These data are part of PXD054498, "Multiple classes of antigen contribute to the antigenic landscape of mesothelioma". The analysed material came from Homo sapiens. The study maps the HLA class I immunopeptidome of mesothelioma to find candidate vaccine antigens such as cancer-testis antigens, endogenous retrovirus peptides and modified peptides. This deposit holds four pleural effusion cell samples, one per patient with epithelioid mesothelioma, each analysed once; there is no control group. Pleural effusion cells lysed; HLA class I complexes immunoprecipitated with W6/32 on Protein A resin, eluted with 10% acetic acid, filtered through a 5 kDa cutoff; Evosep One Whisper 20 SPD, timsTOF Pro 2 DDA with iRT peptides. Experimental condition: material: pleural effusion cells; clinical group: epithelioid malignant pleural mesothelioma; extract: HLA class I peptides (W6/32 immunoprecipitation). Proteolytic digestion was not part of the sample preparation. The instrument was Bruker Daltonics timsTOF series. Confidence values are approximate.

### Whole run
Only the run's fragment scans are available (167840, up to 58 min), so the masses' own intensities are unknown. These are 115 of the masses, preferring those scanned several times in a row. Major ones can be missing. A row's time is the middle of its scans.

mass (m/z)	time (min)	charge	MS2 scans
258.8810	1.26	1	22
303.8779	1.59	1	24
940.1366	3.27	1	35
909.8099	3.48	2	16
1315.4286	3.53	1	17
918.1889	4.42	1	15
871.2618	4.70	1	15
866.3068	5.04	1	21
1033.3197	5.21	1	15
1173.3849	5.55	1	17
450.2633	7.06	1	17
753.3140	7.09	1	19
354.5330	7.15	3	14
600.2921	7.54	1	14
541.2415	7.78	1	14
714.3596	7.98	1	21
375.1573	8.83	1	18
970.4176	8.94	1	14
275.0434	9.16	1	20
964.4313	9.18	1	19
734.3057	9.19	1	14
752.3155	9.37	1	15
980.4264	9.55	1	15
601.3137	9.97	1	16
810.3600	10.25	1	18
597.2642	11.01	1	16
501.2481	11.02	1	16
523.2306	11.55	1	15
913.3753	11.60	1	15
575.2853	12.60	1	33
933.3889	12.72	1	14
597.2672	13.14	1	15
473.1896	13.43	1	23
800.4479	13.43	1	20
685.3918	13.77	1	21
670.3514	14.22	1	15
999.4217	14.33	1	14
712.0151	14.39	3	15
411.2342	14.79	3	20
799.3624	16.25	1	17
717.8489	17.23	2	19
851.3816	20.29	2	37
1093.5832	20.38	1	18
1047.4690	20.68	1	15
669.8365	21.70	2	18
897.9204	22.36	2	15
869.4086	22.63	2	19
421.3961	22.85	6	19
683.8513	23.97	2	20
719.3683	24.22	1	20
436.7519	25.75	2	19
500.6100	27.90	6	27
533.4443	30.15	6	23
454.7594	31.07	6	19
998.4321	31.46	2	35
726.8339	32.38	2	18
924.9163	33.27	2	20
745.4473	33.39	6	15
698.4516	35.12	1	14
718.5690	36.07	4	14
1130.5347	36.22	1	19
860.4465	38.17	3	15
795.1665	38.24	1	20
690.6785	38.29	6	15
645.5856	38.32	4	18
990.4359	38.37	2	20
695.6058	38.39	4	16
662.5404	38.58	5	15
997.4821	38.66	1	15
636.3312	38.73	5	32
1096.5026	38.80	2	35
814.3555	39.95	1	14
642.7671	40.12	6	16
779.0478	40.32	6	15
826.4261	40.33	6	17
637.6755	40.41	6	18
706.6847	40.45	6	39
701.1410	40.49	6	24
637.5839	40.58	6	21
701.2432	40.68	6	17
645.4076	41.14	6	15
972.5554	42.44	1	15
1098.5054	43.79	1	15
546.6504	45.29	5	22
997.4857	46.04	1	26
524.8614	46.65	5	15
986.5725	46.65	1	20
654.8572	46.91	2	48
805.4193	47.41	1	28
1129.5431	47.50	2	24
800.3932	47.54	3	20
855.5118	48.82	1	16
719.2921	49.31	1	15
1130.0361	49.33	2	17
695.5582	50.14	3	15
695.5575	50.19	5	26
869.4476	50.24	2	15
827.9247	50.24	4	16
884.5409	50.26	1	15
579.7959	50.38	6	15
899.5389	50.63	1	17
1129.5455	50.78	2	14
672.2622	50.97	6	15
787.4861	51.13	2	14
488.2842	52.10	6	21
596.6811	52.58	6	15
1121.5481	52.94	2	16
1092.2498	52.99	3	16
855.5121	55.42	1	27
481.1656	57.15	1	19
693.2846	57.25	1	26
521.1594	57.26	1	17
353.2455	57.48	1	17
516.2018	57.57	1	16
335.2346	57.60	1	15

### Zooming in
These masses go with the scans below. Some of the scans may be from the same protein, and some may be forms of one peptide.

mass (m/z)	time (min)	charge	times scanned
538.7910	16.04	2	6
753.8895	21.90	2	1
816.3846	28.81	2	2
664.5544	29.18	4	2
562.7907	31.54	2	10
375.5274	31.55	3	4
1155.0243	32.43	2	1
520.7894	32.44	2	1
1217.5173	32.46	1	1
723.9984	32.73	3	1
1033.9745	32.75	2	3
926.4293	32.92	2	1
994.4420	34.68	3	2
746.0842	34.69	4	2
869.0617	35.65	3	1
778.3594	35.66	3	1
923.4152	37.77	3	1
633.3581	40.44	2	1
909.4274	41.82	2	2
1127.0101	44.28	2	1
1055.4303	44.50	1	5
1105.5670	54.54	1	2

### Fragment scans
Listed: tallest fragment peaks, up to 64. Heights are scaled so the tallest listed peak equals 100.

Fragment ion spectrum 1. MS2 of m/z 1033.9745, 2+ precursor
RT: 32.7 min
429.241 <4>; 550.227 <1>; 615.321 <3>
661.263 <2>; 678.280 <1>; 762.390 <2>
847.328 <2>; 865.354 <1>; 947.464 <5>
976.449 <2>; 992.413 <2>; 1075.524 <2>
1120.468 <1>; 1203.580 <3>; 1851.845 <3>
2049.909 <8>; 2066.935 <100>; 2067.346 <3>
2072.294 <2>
Candidates:
- SQGYNQWQQGQFWGQKP	0.99
From: Heterogeneous nuclear ribonucleoprotein U (HNRNPU, Q00839)
Marked peaks: 429.241 = y4+ | 550.227 = b5+ | 615.321 = y5+ | 661.263 = b6-NH3+ | 678.280 = b6+ | 762.390 = y6+ | 847.328 = b7-NH3+ | 947.464 = y8+ | 976.449 = b16++ | 992.413 = b8+ | 1075.524 = y9+ | 1120.468 = b9+ | 1203.580 = y10+ | 1851.845 = y15+ | 2066.935 = precursor+

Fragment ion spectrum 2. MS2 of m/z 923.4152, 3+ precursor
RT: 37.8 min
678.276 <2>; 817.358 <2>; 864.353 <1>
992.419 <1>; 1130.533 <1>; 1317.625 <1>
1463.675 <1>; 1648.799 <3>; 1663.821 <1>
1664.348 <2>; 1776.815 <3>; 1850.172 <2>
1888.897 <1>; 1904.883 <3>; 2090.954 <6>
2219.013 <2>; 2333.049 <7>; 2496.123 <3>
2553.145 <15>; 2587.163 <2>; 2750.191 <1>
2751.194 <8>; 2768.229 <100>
Relative to scan 1, the neutral mass is about 701.29 Da heavier. The peaks in common include that scan's b6+ and b8+. Moved by the same mass: that scan's y4+ to 1130.533 (y9+ here), y6+ to 1463.675 (y11+ here), y9+ to 1776.815 (y14+ here), y10+ to 1904.883 (y15+ here), y15+ to 2553.145 (y20+ here).
Candidates:
- SQGYNQWQQGQFWGQKPWSQHY	0.99
From: Heterogeneous nuclear ribonucleoprotein U (HNRNPU, Q00839)
Marked peaks: 678.276 = b6+ | 817.358 = y6+ | 864.353 = b7+ | 992.419 = b8+ | 1130.533 = y9+ | 1463.675 = y11+ | 1776.815 = y14+ | 1904.883 = y15+ | 2090.954 = y16+ | 2219.013 = y17+ | 2333.049 = y18+ | 2496.123 = y19+ | 2553.145 = y20+ | 2587.163 = b21+ | 2768.229 = precursor+

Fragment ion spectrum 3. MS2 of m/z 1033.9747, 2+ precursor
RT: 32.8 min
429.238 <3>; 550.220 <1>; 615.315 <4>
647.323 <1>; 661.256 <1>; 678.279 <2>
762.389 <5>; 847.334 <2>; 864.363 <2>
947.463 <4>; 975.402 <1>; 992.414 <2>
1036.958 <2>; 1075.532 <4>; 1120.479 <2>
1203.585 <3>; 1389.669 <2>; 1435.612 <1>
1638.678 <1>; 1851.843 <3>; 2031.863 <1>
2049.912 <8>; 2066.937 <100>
Same precursor as scan 1 and at about the same time. The peaks in common include that scan's b9+, y4+, y5+, y6+, y8+, y9+, y10+ and y15+.
Candidates:
- SQGYNQWQQGQFWGQKP	0.99
From: Heterogeneous nuclear ribonucleoprotein U (HNRNPU, Q00839)
Marked peaks: 429.238 = y4+ | 550.220 = b5+ | 615.315 = y5+ | 661.256 = b6-NH3+ | 678.279 = b6+ | 762.389 = y6+ | 847.334 = b7-NH3+ | 864.363 = b7+ | 947.463 = y8+ | 975.402 = b8-NH3+ | 992.414 = b8+ | 1075.532 = y9+ | 1120.479 = b9+ | 1203.585 = y10+ | 1389.669 = y11+ | 1435.612 = b12-NH3+ | 1638.678 = b13+ | 1851.843 = y15+ | 2066.937 = precursor+

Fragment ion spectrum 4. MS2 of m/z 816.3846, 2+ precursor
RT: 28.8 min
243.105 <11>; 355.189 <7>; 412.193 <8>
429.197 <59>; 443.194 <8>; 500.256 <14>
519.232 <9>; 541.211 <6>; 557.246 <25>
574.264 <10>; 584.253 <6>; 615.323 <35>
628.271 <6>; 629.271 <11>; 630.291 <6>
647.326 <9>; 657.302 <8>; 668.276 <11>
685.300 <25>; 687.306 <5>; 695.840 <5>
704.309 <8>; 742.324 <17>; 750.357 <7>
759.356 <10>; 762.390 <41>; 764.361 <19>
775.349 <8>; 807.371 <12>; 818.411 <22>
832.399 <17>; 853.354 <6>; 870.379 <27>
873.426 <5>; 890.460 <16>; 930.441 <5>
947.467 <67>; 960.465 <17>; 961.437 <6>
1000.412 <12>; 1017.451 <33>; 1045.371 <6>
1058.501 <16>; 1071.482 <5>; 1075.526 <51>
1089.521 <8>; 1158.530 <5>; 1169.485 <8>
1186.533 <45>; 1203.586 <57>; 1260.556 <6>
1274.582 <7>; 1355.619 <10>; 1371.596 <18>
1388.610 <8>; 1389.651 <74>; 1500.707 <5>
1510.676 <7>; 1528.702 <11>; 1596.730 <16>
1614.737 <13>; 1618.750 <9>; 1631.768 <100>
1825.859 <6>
Relative to scan 1, this peptide measures about 435.18 Da lighter. The peaks in common include that scan's y5+, y6+, y8+, y9+ and y10+. Moved by the same mass: scan 1's b6+ to 243.105 (b2+ here), b8+ to 557.246 (b4+ here), b9+ to 685.300 (b5+ here).
Candidates:
- NQWQQGQFWGQKP	0.99
From: Heterogeneous nuclear ribonucleoprotein U (HNRNPU, Q00839)
Marked peaks: 243.105 = b2+ | 355.189 = y3-NH3+ | 500.256 = int(WGQK) | 519.232 = int(GQFW) | 557.246 = b4+ | 615.323 = y5+ | 657.302 = a5+ | 668.276 = b5-NH3+ | 685.300 = b5+ | 742.324 = b6+ | 759.356 = y12++ | 762.390 = y6+ | 807.371 = precursor-H2O++ | 853.354 = b7-NH3+ | 870.379 = b7+ | 873.426 = y7-NH3+ | 890.460 = y7+ | 930.441 = y8-NH3+ | 947.467 = y8+ | 1000.412 = b8-NH3+ | 1017.451 = b8+ | 1058.501 = y9-NH3+ | 1075.526 = y9+ | 1203.586 = y10+ | 1260.556 = b10+ | 1371.596 = b11-NH3+ | 1388.610 = b11+ | 1389.651 = y11+ | 1500.707 = y12-NH3+ | 1631.768 = precursor+

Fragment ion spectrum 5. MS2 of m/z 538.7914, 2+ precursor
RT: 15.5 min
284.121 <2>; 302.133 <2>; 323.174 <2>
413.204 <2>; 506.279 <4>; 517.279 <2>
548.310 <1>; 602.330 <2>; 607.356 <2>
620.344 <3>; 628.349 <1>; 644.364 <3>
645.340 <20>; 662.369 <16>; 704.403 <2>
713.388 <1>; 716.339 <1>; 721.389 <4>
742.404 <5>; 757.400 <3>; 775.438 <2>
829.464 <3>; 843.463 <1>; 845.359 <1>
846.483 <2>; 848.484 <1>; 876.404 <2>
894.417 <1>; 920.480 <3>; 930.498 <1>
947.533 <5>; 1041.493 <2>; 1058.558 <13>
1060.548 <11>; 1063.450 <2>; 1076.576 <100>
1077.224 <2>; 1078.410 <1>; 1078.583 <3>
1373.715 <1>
Candidates:
- ETAIPFRSR	0.99
From: Poly(A) RNA polymerase, mitochondrial (MTPAP, Q9NVV4)
Marked peaks: 284.121 = b3-H2O+ | 302.133 = b3+ | 323.174 = y5-NH3++ | 644.364 = y5-H2O+ | 645.340 = y5-NH3+ | 662.369 = y5+ | 775.438 = y6+ | 829.464 = y7-NH3+ | 846.483 = y7+ | 930.498 = y8-NH3+ | 947.533 = y8+ | 1076.576 = precursor+

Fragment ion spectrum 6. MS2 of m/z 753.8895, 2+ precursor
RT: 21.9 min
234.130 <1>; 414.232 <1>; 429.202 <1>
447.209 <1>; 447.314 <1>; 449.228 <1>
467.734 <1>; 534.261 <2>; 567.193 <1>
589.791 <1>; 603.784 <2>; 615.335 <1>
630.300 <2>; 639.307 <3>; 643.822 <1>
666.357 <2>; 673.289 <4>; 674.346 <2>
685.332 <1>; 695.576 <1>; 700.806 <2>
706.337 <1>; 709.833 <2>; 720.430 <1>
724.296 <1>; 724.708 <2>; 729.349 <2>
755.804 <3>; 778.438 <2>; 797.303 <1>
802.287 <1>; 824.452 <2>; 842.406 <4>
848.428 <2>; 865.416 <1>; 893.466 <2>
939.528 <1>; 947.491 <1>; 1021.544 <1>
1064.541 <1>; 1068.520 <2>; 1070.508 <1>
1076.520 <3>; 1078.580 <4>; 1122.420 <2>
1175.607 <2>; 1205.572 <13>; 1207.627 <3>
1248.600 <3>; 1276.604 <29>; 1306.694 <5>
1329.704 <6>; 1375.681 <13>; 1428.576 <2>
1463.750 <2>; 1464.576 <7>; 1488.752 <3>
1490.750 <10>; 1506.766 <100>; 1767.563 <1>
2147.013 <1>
Candidates:
- AEVEGKDLPEHAVL	0.99
From: Heterogeneous nuclear ribonucleoprotein U (HNRNPU, Q00839)
Marked peaks: 414.232 = int(VEGK) | 429.202 = b4+ | 534.261 = int(PEHAV) | 630.300 = b12-NH3++ | 729.349 = b7+ | 778.438 = y7+ | 842.406 = b8+ | 893.466 = y8+ | 1021.544 = y9+ | 1068.520 = b10+ | 1078.580 = y10+ | 1205.572 = b11+ | 1207.627 = y11+ | 1248.600 = a12+ | 1276.604 = b12+ | 1306.694 = y12+ | 1375.681 = b13+ | 1506.766 = precursor+

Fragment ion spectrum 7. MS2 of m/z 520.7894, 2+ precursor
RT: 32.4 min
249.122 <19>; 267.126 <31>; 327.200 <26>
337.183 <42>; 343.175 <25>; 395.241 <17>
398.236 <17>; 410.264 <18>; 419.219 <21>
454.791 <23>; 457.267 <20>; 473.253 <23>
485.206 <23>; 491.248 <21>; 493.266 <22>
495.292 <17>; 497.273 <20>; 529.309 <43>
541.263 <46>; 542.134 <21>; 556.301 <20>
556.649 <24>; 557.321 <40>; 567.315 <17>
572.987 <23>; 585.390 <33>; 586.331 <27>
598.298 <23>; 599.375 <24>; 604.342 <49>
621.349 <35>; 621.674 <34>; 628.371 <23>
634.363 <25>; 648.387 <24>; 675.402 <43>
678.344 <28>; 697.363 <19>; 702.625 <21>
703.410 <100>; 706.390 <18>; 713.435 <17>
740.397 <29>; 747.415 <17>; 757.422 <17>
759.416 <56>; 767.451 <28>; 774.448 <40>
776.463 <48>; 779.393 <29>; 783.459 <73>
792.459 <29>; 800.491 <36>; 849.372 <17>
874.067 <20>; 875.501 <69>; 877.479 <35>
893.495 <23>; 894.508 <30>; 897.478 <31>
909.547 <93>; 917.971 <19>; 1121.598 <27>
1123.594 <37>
Candidates:
- FTKNLVATF	0.99
From: Pre-mRNA cleavage complex 2 protein Pcf11 (PCF11, O94913)
Marked peaks: 249.122 = b2+ | 327.200 = int(NLV) | 398.236 = int(NLVA) | 419.219 = y4-H2O+ | 457.267 = int(TKNL) | 473.253 = b4-H2O+ | 586.331 = b5-H2O+ | 604.342 = b5+ | 703.410 = b6+ | 757.422 = b7-NH3+ | 774.448 = b7+ | 792.459 = y7+ | 875.501 = b8+ | 893.495 = y8+

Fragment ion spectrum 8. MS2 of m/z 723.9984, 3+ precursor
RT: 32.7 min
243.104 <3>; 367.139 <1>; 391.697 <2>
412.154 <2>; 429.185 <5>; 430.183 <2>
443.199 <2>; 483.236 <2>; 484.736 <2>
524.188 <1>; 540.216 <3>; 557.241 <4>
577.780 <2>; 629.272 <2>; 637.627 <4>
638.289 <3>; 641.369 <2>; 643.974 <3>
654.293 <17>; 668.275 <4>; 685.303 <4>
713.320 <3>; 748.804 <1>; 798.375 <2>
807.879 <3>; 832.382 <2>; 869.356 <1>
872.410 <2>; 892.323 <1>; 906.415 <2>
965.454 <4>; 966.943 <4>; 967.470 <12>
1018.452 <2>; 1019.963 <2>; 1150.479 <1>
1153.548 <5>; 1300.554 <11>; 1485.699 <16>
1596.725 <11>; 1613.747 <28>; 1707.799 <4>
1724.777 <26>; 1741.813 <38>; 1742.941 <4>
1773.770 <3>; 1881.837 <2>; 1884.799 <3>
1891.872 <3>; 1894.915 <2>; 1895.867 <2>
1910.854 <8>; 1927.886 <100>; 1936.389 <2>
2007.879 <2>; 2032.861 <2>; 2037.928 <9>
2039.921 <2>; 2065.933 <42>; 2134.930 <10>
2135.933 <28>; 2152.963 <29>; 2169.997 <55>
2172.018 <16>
Relative to scan 4, the neutral mass is about 538.22 Da heavier. The peaks in common include that scan's b2+, b4+ and b5+. Moved by the same mass: that scan's y5+ to 1153.548 (y9+ here), y8+ to 1485.699 (y12+ here), y10+ to 1741.813 (y14+ here), y11+ to 1927.886 (y15+ here).
Candidates:
- NQWQQGQFWGQKPWSQH	0.99
From: Heterogeneous nuclear ribonucleoprotein U (HNRNPU, Q00839)
Marked peaks: 243.104 = b2+ | 391.697 = y6++ | 412.154 = b3-NH3+ | 429.185 = b3+ | 430.183 = b3+ isotope | 443.199 = int(QWQ) | 540.216 = b4-NH3+ | 557.241 = b4+ | 654.293 = y5+ | 668.275 = b5-NH3+ | 685.303 = b5+ | 798.375 = b13-H2O++ | 967.470 = y8+ | 1019.963 = y16-NH3++ | 1153.548 = y9+ | 1485.699 = y12+ | 1596.725 = b13-NH3+ | 1613.747 = b13+ | 1724.777 = y14-NH3+ | 1741.813 = y14+ | 1910.854 = y15-NH3+ | 1927.886 = y15+ | 2037.928 = y16-H2O+ | 2169.997 = precursor+

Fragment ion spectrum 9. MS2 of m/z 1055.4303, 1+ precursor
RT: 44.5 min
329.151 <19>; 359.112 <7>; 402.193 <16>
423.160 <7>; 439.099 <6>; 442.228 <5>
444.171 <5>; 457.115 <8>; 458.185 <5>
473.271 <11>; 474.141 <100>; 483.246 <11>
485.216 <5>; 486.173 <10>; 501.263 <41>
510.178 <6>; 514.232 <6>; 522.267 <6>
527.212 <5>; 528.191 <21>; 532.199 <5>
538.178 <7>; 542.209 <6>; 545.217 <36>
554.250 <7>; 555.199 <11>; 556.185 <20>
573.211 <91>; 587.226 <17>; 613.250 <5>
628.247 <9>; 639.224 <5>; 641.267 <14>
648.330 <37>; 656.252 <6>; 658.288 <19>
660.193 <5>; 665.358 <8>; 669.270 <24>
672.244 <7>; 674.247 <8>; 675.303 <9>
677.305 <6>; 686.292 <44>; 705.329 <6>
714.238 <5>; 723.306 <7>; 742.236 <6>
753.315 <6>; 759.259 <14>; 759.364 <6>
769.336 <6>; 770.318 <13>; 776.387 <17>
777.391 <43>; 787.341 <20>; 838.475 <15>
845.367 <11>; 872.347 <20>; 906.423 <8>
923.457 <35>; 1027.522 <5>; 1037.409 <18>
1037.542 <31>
Candidates:
- DENDVITCF	0.99
From: Heterogeneous nuclear ribonucleoprotein U (HNRNPU, Q00839)
Marked peaks: 359.112 = b3+ | 442.228 = int(NDVI) | 457.115 = b4-NH3+ | 458.185 = int(ENDV) | 474.141 = b4+ | 545.217 = a5+ | 555.199 = b5-H2O+ | 556.185 = b5-NH3+ | 573.211 = b5+ | 669.270 = b6-NH3+ | 686.292 = b6+ | 769.336 = b7-H2O+ | 770.318 = b7-NH3+ | 787.341 = b7+ | 872.347 = b8-H2O+ | 1037.409 = precursor-H2O+
Another precursor seems to contribute: TDGKVFQFL (1+, m/z 1054.55): 402.193 = b4+ | 501.263 = b5+ | 648.330 = b6+ | 776.387 = b7+ | 838.475 = y7+ | 923.457 = b8+

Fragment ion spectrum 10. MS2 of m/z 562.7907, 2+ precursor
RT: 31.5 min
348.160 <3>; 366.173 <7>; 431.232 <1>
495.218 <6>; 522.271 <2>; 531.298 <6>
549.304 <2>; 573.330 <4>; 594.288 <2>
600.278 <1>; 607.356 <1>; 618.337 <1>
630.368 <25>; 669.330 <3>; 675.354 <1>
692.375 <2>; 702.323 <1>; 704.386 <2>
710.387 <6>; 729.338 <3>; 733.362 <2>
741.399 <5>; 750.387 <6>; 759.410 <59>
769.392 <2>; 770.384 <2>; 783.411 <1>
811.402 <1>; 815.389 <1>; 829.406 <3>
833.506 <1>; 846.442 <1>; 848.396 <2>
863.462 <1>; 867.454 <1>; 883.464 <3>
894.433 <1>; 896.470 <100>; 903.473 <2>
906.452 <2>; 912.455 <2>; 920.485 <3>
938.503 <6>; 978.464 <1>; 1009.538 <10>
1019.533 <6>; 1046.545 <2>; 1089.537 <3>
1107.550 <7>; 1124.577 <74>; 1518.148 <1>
Candidates:
- DIHEVRIGW	0.99
From: Heterogeneous nuclear ribonucleoprotein U (HNRNPU, Q00839)
Marked peaks: 348.160 = b3-H2O+ | 366.173 = b3+ | 495.218 = b4+ | 522.271 = int(HEVR) | 531.298 = y4+ | 594.288 = b5+ | 630.368 = y5+ | 733.362 = b6-NH3+ | 741.399 = y6-H2O+ | 750.387 = b6+ | 759.410 = y6+ | 846.442 = b7-NH3+ | 863.462 = b7+ | 896.470 = y7+ | 903.473 = b8-NH3+ | 920.485 = b8+ | 1009.538 = y8+ | 1124.577 = precursor+

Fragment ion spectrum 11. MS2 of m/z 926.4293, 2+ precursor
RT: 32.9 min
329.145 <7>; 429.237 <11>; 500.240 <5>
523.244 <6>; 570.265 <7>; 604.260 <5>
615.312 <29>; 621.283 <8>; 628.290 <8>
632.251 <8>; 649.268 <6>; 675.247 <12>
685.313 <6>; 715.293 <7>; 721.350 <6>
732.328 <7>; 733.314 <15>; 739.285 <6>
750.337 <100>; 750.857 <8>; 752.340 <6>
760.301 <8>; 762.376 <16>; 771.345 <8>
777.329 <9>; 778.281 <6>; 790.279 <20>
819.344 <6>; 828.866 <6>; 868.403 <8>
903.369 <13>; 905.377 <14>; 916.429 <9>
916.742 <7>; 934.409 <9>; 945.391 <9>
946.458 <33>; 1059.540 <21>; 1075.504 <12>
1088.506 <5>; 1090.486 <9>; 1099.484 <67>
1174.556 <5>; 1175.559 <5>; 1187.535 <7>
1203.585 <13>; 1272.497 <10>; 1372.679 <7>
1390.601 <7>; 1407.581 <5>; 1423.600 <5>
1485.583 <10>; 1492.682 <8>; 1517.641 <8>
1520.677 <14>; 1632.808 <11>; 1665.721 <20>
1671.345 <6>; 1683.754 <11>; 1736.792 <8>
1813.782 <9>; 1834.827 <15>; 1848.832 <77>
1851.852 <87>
Compared with scan 1, the neutral mass is about 215.09 Da lighter. The peaks in common include that scan's y4+, y5+, y6+, y9+ and y10+. Moved by the same mass: scan 1's b8+ to 777.329 (b6+ here), b9+ to 905.377 (b7+ here).
Candidates:
- GYNQWQQGQFWGQKP	0.99
From: Heterogeneous nuclear ribonucleoprotein U (HNRNPU, Q00839)
Marked peaks: 429.237 = y4+ | 615.312 = y5+ | 632.251 = b5-NH3+ | 649.268 = b5+ | 750.857 = y12-NH3++ | 760.301 = b6-NH3+ | 762.376 = y6+ | 777.329 = b6+ | 905.377 = b7+ | 945.391 = b8-NH3+ | 1075.504 = y9+ | 1090.486 = b9+ | 1203.585 = y10+ | 1372.679 = y11-NH3+ | 1423.600 = b11+ | 1736.792 = b14+ | 1851.852 = precursor+

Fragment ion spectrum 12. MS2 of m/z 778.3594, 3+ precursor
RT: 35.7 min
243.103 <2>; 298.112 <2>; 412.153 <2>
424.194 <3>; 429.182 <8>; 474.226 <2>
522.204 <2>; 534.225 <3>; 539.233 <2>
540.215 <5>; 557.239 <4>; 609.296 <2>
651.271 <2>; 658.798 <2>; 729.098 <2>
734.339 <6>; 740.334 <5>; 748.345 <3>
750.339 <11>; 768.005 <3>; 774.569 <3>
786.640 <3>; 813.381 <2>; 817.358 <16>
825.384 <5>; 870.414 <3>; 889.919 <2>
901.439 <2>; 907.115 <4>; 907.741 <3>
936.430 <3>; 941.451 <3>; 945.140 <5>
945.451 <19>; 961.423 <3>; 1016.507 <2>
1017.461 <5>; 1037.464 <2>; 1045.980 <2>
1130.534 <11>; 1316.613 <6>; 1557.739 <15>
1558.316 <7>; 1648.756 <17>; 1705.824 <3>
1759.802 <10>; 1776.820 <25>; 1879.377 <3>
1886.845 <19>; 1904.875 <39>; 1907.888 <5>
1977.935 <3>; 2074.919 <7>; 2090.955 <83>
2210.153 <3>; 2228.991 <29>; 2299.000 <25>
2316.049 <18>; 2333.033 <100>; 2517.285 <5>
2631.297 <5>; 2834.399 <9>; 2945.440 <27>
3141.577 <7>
Against scan 8, this peptide measures about 163.08 Da heavier. Shared peaks include scan 8's b2+, b3+ and b4+. Moved by the same mass: that scan's y5+ to 817.358 (y6+ here), y8+ to 1130.534 (y9+ here), y9+ to 1316.613 (y10+ here), y12+ to 1648.756 (y13+ here), y14+ to 1904.875 (y15+ here).
Candidates:
- NQWQQGQFWGQKPWSQHY	0.99
From: Heterogeneous nuclear ribonucleoprotein U (HNRNPU, Q00839)
Marked peaks: 243.103 = b2+ | 412.153 = b3-NH3+ | 429.182 = b3+ | 534.225 = y4+ | 539.233 = b4-H2O+ | 540.215 = b4-NH3+ | 557.239 = b4+ | 658.798 = y10++ | 740.334 = y17+++ | 750.339 = b12-NH3++ | 817.358 = y6+ | 945.451 = y7+ | 1017.461 = b8+ | 1037.464 = y16-NH3++ | 1045.980 = y16++ | 1130.534 = y9+ | 1316.613 = y10+ | 1648.756 = y13+ | 1759.802 = y14-NH3+ | 1776.820 = y14+ | 1886.845 = b15+ | 1904.875 = y15+ | 2090.955 = y16+ | 2333.033 = precursor+

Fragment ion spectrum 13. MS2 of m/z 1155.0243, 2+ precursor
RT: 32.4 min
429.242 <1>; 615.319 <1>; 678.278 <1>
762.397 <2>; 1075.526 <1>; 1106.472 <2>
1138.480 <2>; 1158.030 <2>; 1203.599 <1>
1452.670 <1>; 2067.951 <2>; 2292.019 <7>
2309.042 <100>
Compared with scan 3, this peptide measures about 242.10 Da heavier. Recurring here: scan 3's y4+, y5+, y6+, y9+ and y10+. Shifted by that mass: scan 3's b7+ to 1106.472 (b9+ here).
Candidates:
- NQSQGYNQWQQGQFWGQKP	0.90
From: Heterogeneous nuclear ribonucleoprotein U (HNRNPU, Q00839)
Marked peaks: 429.242 = y4+ | 615.319 = y5+ | 678.278 = b6+ | 762.397 = y6+ | 1075.526 = y9+ | 1106.472 = b9+ | 1203.599 = y10+ | 2309.042 = precursor+

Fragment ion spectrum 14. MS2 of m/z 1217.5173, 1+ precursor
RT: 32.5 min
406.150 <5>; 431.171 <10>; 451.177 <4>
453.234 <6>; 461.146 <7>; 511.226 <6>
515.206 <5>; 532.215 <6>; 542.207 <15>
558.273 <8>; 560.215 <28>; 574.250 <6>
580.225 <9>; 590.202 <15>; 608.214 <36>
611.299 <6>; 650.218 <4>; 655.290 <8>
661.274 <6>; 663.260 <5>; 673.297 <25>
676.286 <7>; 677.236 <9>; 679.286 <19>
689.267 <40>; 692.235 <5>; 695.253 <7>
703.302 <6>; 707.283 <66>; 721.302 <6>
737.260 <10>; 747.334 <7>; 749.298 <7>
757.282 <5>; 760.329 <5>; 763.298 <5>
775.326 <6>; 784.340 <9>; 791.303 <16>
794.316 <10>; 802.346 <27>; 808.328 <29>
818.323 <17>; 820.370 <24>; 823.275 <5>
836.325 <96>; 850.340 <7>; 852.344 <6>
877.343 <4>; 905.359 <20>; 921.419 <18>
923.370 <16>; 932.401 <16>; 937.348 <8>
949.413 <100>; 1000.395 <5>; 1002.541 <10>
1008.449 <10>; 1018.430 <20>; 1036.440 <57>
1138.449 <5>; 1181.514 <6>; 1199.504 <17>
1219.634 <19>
Candidates:
- FESDEVELSY	0.99
From: Heterogeneous nuclear ribonucleoprotein U (HNRNPU, Q00839)
Marked peaks: 431.171 = int(SDEV) | 461.146 = int(ESDE) | 580.225 = a5+ | 590.202 = b5-H2O+ | 608.214 = b5+ | 679.286 = a6+ | 689.267 = b6-H2O+ | 707.283 = b6+ | 808.328 = a7+ | 836.325 = b7+ | 921.419 = a8+ | 949.413 = b8+ | 1008.449 = a9+ | 1018.430 = b9-H2O+ | 1036.440 = b9+ | 1199.504 = precursor-H2O+

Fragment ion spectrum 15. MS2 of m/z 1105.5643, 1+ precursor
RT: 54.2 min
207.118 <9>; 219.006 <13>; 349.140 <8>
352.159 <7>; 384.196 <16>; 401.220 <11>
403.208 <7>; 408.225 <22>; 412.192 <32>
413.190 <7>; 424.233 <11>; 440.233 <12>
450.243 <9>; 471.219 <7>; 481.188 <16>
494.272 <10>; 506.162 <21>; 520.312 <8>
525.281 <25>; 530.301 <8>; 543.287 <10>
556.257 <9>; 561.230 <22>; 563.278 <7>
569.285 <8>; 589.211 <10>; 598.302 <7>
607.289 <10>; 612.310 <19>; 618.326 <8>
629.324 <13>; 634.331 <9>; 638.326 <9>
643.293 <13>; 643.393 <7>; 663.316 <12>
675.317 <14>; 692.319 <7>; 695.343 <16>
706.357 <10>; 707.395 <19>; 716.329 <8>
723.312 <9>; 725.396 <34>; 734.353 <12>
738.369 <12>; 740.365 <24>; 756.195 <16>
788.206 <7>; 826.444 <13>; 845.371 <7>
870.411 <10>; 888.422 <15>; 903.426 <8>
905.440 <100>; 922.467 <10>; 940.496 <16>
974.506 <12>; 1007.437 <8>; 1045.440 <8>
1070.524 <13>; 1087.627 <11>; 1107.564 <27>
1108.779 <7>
Candidates:
- SIPGAWITNF	0.95
From: Poly(A) RNA polymerase, mitochondrial (MTPAP, Q9NVV4)
Marked peaks: 401.220 = int(WIT) | 408.225 = b5-H2O+ | 412.192 = int(PGAW) | 413.190 = int(PGAW) isotope | 494.272 = y4+ | 525.281 = int(PGAWI) | 612.310 = b6+ | 663.316 = y5-NH3+ | 707.395 = b7-H2O+ | 725.396 = b7+ | 734.353 = y6-NH3+ | 826.444 = b8+ | 888.422 = y8-NH3+ | 905.440 = y8+ | 922.467 = b9-H2O+ | 940.496 = b9+

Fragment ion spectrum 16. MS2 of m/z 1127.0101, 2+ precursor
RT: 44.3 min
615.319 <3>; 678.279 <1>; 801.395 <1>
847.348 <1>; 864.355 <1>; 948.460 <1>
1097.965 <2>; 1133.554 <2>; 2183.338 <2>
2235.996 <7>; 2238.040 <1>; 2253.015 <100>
Against scan 3, this peptide measures about 186.07 Da heavier. Recurring here: that scan's b6+ and b7+. Shifted by that mass: that scan's y4+ to 615.319 (y5+ here), y5+ to 801.395 (y6+ here), y6+ to 948.460 (y7+ here), y8+ to 1133.554 (y9+ here).
Candidates:
- SQGYNQWQQGQFWGQKPW	0.90
From: Heterogeneous nuclear ribonucleoprotein U (HNRNPU, Q00839)
Marked peaks: 615.319 = y5+ | 678.279 = b6+ | 801.395 = y6+ | 864.355 = b7+ | 948.460 = y7+ | 1133.554 = y9+ | 2253.015 = precursor+

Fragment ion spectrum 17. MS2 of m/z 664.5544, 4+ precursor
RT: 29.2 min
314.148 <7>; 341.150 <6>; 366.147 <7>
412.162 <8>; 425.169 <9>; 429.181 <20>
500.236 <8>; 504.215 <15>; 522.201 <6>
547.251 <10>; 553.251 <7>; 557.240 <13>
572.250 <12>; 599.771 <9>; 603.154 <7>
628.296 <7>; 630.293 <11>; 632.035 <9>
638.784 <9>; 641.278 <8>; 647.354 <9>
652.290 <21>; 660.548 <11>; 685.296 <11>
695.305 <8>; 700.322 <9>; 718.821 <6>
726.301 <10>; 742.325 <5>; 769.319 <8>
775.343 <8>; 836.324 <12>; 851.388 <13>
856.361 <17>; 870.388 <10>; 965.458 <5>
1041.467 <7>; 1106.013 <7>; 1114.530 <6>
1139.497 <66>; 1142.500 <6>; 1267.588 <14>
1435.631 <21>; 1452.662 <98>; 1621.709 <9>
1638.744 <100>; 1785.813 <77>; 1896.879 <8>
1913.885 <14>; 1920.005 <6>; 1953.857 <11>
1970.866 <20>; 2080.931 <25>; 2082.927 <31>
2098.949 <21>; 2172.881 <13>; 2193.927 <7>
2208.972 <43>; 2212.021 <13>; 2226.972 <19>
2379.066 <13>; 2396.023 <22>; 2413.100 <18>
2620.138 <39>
Compared with scan 12, this peptide measures about 322.13 Da heavier. Recurring here: scan 12's b3+ and b4+. Shifted by that mass: scan 12's y4+ to 856.361 (y7+ here), y6+ to 1139.497 (y9+ here), y7+ to 1267.588 (y10+ here), y9+ to 1452.662 (y12+ here), y10+ to 1638.744 (y13+ here).
Candidates:
- NQWQQGQFWGQKPWSQHYHQG	0.99
From: Heterogeneous nuclear ribonucleoprotein U (HNRNPU, Q00839)
Marked peaks: 314.148 = int(QQG) | 341.150 = y3+ | 412.162 = b3-NH3+ | 429.181 = b3+ | 504.215 = y4+ | 557.240 = b4+ | 641.278 = y5+ | 685.296 = b5+ | 700.322 = y17+++ | 742.325 = b6+ | 769.319 = y6+ | 856.361 = y7+ | 870.388 = b7+ | 1041.467 = y17-NH3++ | 1139.497 = y9+ | 1267.588 = y10+ | 1435.631 = y12-NH3+ | 1452.662 = y12+ | 1621.709 = y13-NH3+ | 1638.744 = y13+ | 1785.813 = y14+ | 1896.879 = y15-NH3+ | 1913.885 = y15+ | 1953.857 = y16-NH3+ | 1970.866 = y16+ | 2080.931 = y17-H2O+ | 2098.949 = y17+ | 2208.972 = y18-H2O+ | 2226.972 = y18+ | 2396.023 = y19-NH3+ | 2413.100 = y19+

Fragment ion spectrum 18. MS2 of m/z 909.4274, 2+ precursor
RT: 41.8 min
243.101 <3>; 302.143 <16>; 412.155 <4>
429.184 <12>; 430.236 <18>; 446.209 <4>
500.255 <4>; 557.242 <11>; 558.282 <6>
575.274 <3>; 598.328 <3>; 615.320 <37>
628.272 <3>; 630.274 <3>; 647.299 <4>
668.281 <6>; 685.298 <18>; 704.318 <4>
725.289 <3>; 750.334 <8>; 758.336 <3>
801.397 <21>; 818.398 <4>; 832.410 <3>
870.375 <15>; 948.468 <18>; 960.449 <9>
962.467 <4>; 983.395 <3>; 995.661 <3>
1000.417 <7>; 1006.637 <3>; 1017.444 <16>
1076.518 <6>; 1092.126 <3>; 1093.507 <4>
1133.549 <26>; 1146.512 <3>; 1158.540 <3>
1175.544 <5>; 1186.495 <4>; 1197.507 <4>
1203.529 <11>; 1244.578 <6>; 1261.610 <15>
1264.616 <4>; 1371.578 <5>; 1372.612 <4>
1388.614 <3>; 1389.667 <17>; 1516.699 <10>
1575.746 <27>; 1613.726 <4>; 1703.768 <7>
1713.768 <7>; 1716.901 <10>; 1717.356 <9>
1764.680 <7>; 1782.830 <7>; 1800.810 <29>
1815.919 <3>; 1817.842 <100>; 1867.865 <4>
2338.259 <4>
Against scan 4, this peptide measures about 186.09 Da heavier. Shared peaks include scan 4's b2+, b4+, b5+, b7+, b8+ and b11+. Shifted by that mass: scan 4's y5+ to 801.397 (y6+ here), y6+ to 948.468 (y7+ here), y8+ to 1133.549 (y9+ here), y9+ to 1261.610 (y10+ here), y10+ to 1389.667 (y11+ here).
Candidates:
- NQWQQGQFWGQKPW	0.99
From: Heterogeneous nuclear ribonucleoprotein U (HNRNPU, Q00839)
Marked peaks: 243.101 = b2+ | 302.143 = y2+ | 412.155 = b3-NH3+ | 429.184 = b3+ | 430.236 = y3+ | 500.255 = int(WGQK) | 557.242 = b4+ | 558.282 = y4+ | 615.320 = y5+ | 668.281 = b5-NH3+ | 685.298 = b5+ | 725.289 = b6-NH3+ | 750.334 = b12-NH3++ | 801.397 = y6+ | 870.375 = b7+ | 948.468 = y7+ | 1000.417 = b8-NH3+ | 1017.444 = b8+ | 1076.518 = y8+ | 1133.549 = y9+ | 1186.495 = b9-NH3+ | 1203.529 = b9+ | 1244.578 = y10-NH3+ | 1261.610 = y10+ | 1371.578 = b11-NH3+ | 1372.612 = y11-NH3+ | 1388.614 = b11+ | 1389.667 = y11+ | 1516.699 = b12+ | 1575.746 = y12+ | 1613.726 = b13+ | 1703.768 = y13+ | 1817.842 = precursor+

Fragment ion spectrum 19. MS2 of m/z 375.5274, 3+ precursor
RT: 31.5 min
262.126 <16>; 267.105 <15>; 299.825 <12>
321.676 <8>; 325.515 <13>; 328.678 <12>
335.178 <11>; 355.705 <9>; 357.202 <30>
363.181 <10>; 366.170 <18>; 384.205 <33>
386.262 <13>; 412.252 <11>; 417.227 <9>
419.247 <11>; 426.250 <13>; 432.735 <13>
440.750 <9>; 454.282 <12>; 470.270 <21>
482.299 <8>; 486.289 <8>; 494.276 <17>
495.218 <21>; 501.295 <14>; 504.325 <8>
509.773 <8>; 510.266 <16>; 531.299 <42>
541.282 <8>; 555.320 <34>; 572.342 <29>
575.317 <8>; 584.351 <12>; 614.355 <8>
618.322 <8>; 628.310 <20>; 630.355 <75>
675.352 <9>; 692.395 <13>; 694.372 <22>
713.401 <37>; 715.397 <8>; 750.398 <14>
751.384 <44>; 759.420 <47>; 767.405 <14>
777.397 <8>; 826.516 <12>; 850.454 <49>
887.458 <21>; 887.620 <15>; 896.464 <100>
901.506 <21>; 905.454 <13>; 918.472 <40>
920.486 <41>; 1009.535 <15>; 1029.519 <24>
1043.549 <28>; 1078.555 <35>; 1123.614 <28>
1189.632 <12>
The same neutral mass as scan 10, in a different charge state and at about the same time. Recurring here: that scan's b4+, b6+, b8+, y4+, y5+, y6+, y7+ and y8+.
Candidates:
- DIHEVRIGW	0.99
From: Heterogeneous nuclear ribonucleoprotein U (HNRNPU, Q00839)
Marked peaks: 262.126 = y2+ | 366.170 = b3+ | 495.218 = b4+ | 531.299 = y4+ | 630.355 = y5+ | 750.398 = b6+ | 759.420 = y6+ | 896.464 = y7+ | 920.486 = b8+ | 1009.535 = y8+

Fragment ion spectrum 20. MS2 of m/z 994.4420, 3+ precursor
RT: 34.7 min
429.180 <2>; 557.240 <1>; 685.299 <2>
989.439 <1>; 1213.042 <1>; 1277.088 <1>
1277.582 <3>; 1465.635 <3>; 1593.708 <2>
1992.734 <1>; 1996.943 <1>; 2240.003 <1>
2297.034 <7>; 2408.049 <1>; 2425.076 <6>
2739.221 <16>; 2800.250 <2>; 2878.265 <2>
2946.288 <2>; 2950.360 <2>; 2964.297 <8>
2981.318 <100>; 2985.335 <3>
Relative to scan 17, the neutral mass is about 326.12 Da heavier. Recurring here: that scan's b3+, b4+ and b5+. Moved by the same mass: scan 17's y9+ to 1465.635 (y11+ here), y10+ to 1593.708 (y12+ here), y15+ to 2240.003 (y17+ here), y17+ to 2425.076 (y19+ here), y19+ to 2739.221 (y21+ here).
Candidates:
- NQWQQGQFWGQKPWSQHYHQGYY	0.90
From: Heterogeneous nuclear ribonucleoprotein U (HNRNPU, Q00839)
Marked peaks: 429.180 = b3+ | 557.240 = b4+ | 685.299 = b5+ | 1213.042 = y19++ | 1277.088 = y20++ | 1277.582 = y20++ isotope | 1465.635 = y11+ | 1593.708 = y12+ | 1996.943 = b16-H2O+ | 2240.003 = y17+ | 2297.034 = y18+ | 2408.049 = y19-NH3+ | 2425.076 = y19+ | 2739.221 = y21+ | 2800.250 = b22+ | 2981.318 = precursor+

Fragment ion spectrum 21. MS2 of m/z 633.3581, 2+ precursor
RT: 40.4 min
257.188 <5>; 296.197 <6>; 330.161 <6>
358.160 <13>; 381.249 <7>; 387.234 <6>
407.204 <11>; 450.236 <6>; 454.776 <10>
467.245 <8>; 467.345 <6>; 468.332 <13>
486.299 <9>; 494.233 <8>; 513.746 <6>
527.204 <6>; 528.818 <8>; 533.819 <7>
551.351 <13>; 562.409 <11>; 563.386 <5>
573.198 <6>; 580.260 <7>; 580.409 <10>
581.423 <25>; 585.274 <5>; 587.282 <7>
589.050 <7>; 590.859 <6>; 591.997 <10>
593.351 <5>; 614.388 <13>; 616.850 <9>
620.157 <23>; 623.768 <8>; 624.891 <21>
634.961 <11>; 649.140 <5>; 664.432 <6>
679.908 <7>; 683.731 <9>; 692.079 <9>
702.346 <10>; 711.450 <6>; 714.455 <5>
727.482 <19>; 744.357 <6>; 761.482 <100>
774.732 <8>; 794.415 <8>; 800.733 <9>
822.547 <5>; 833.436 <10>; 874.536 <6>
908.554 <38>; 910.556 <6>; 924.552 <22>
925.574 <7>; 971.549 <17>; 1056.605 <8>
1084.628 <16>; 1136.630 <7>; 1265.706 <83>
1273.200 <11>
Candidates:
- DEIFPLKKLY	0.99
From: Pre-mRNA cleavage complex 2 protein Pcf11 (PCF11, O94913)
Marked peaks: 330.161 = a3+ | 358.160 = b3+ | 381.249 = y6++ | 454.776 = y7++ | 486.299 = int(FPLK) | 533.819 = b9-H2O++ | 551.351 = y4+ | 580.409 = int(PLKKL) | 664.432 = y5+ | 761.482 = y6+ | 908.554 = y7+ | 971.549 = b8+ | 1084.628 = b9+ | 1265.706 = precursor+

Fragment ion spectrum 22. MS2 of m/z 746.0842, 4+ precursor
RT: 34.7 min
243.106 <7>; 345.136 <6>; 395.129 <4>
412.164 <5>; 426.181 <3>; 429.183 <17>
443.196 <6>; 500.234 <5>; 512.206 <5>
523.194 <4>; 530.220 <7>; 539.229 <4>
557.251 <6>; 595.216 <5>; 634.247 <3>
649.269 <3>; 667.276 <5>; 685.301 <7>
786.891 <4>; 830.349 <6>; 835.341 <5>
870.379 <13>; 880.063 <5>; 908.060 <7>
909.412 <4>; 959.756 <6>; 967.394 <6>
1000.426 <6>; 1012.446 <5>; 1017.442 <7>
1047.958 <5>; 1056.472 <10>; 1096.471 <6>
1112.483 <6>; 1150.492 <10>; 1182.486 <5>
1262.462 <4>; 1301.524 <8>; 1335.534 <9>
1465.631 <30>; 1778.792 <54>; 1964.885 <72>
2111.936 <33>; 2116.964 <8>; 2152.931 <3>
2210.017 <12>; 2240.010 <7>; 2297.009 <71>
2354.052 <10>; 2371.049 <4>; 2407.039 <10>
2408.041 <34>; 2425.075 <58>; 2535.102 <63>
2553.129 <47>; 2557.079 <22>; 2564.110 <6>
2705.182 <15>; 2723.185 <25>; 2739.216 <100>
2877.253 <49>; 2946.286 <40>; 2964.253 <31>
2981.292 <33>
The same neutral mass as scan 20, at another charge and at about the same time. The peaks in common include scan 20's b3+, b4+, b5+, y11+, y17+, y18+, y19+ and y21+.
Candidates:
- NQWQQGQFWGQKPWSQHYHQGYY	0.99
From: Heterogeneous nuclear ribonucleoprotein U (HNRNPU, Q00839)
Marked peaks: 243.106 = b2+ | 345.136 = y2+ | 412.164 = b3-NH3+ | 429.183 = b3+ | 443.196 = int(QWQ) | 512.206 = y4-H2O+ | 530.220 = y4+ | 539.229 = b4-H2O+ | 557.251 = b4+ | 667.276 = y5+ | 685.301 = b5+ | 830.349 = y6+ | 870.379 = b7+ | 967.394 = y7+ | 1000.426 = b8-NH3+ | 1017.442 = b8+ | 1047.958 = y16-NH3++ | 1056.472 = y16++ | 1182.486 = y9+ | 1465.631 = y11+ | 1778.792 = y14+ | 1964.885 = y15+ | 2111.936 = y16+ | 2240.010 = y17+ | 2297.009 = y18+ | 2407.039 = y19-H2O+ | 2408.041 = y19-NH3+ | 2425.075 = y19+ | 2535.102 = y20-H2O+ | 2553.129 = y20+ | 2739.216 = y21+ | 2981.292 = precursor+

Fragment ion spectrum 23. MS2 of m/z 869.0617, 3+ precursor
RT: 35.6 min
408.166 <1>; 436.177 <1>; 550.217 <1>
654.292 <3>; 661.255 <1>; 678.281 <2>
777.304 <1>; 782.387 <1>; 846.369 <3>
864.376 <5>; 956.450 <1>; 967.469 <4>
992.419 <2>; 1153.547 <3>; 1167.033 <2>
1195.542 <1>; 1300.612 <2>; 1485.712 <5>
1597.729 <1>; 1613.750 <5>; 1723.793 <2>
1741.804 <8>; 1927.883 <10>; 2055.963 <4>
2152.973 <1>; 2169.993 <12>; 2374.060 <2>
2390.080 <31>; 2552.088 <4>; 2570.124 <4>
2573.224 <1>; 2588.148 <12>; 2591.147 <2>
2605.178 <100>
Against scan 2, the neutral mass is about 163.06 Da lighter. The peaks in common include scan 2's b6+ and b8+. Moved by the same mass: that scan's y6+ to 654.292 (y5+ here), y9+ to 967.469 (y8+ here), y11+ to 1300.612 (y10+ here), y14+ to 1613.750 (y13+ here), y15+ to 1741.804 (y14+ here).
Candidates:
- SQGYNQWQQGQFWGQKPWSQH	0.99
From: Heterogeneous nuclear ribonucleoprotein U (HNRNPU, Q00839)
Marked peaks: 436.177 = b4+ | 550.217 = b5+ | 654.292 = y5+ | 661.255 = b6-NH3+ | 678.281 = b6+ | 782.387 = y6+ | 864.376 = b7+ | 967.469 = y8+ | 992.419 = b8+ | 1153.547 = y9+ | 1167.033 = y18++ | 1195.542 = y19++ | 1300.612 = y10+ | 1485.712 = y12+ | 1613.750 = y13+ | 1723.793 = y14-H2O+ | 1741.804 = y14+ | 1927.883 = y15+ | 2055.963 = y16+ | 2152.973 = y17-NH3+ | 2169.993 = y17+ | 2390.080 = y19+ | 2605.178 = precursor+

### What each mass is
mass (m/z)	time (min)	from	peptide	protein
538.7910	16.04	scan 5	ETAIPFRSR	MTPAP
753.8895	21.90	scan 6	AEVEGKDLPEHAVL	HNRNPU
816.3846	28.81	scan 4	NQWQQGQFWGQKP	HNRNPU
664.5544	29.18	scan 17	NQWQQGQFWGQKPWSQHYHQG	HNRNPU
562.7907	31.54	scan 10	DIHEVRIGW	HNRNPU
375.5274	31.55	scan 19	DIHEVRIGW	HNRNPU
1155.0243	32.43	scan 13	NQSQGYNQWQQGQFWGQKP	HNRNPU
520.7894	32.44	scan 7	FTKNLVATF	PCF11
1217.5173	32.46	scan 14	FESDEVELSY	HNRNPU
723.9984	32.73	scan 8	NQWQQGQFWGQKPWSQH	HNRNPU
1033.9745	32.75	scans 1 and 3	SQGYNQWQQGQFWGQKP	HNRNPU
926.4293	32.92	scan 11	GYNQWQQGQFWGQKP	HNRNPU
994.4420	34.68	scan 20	NQWQQGQFWGQKPWSQHYHQGYY	HNRNPU
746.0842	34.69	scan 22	NQWQQGQFWGQKPWSQHYHQGYY	HNRNPU
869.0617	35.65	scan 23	SQGYNQWQQGQFWGQKPWSQH	HNRNPU
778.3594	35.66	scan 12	NQWQQGQFWGQKPWSQHY	HNRNPU
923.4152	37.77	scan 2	SQGYNQWQQGQFWGQKPWSQHY	HNRNPU
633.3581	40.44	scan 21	DEIFPLKKLY	PCF11
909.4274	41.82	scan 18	NQWQQGQFWGQKPW	HNRNPU
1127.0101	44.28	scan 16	SQGYNQWQQGQFWGQKPW	HNRNPU
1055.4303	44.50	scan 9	DENDVITCF	HNRNPU
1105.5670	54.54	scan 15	SIPGAWITNF	MTPAP

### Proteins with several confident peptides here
- Scans 1, 2, 3, 4, 6, 8, 9, 10, 11, 12, 13, 14, 16, 17, 18, 19, 20, 22 and 23: 16 peptides of Heterogeneous nuclear ribonucleoprotein U (HNRNPU, Q00839). These scans cover residues 355-363, 401-409, 412-421, 621-634 and 797-825 of its 825 residues.
- Scans 5 and 15: 2 peptides of Poly(A) RNA polymerase, mitochondrial (MTPAP, Q9NVV4). These scans cover residues 139-147 and 369-378 of its 582 residues.
- Scans 7 and 21: 2 peptides of Pre-mRNA cleavage complex 2 protein Pcf11 (PCF11, O94913). These scans cover residues 92-100 and 123-132 of its 1555 residues.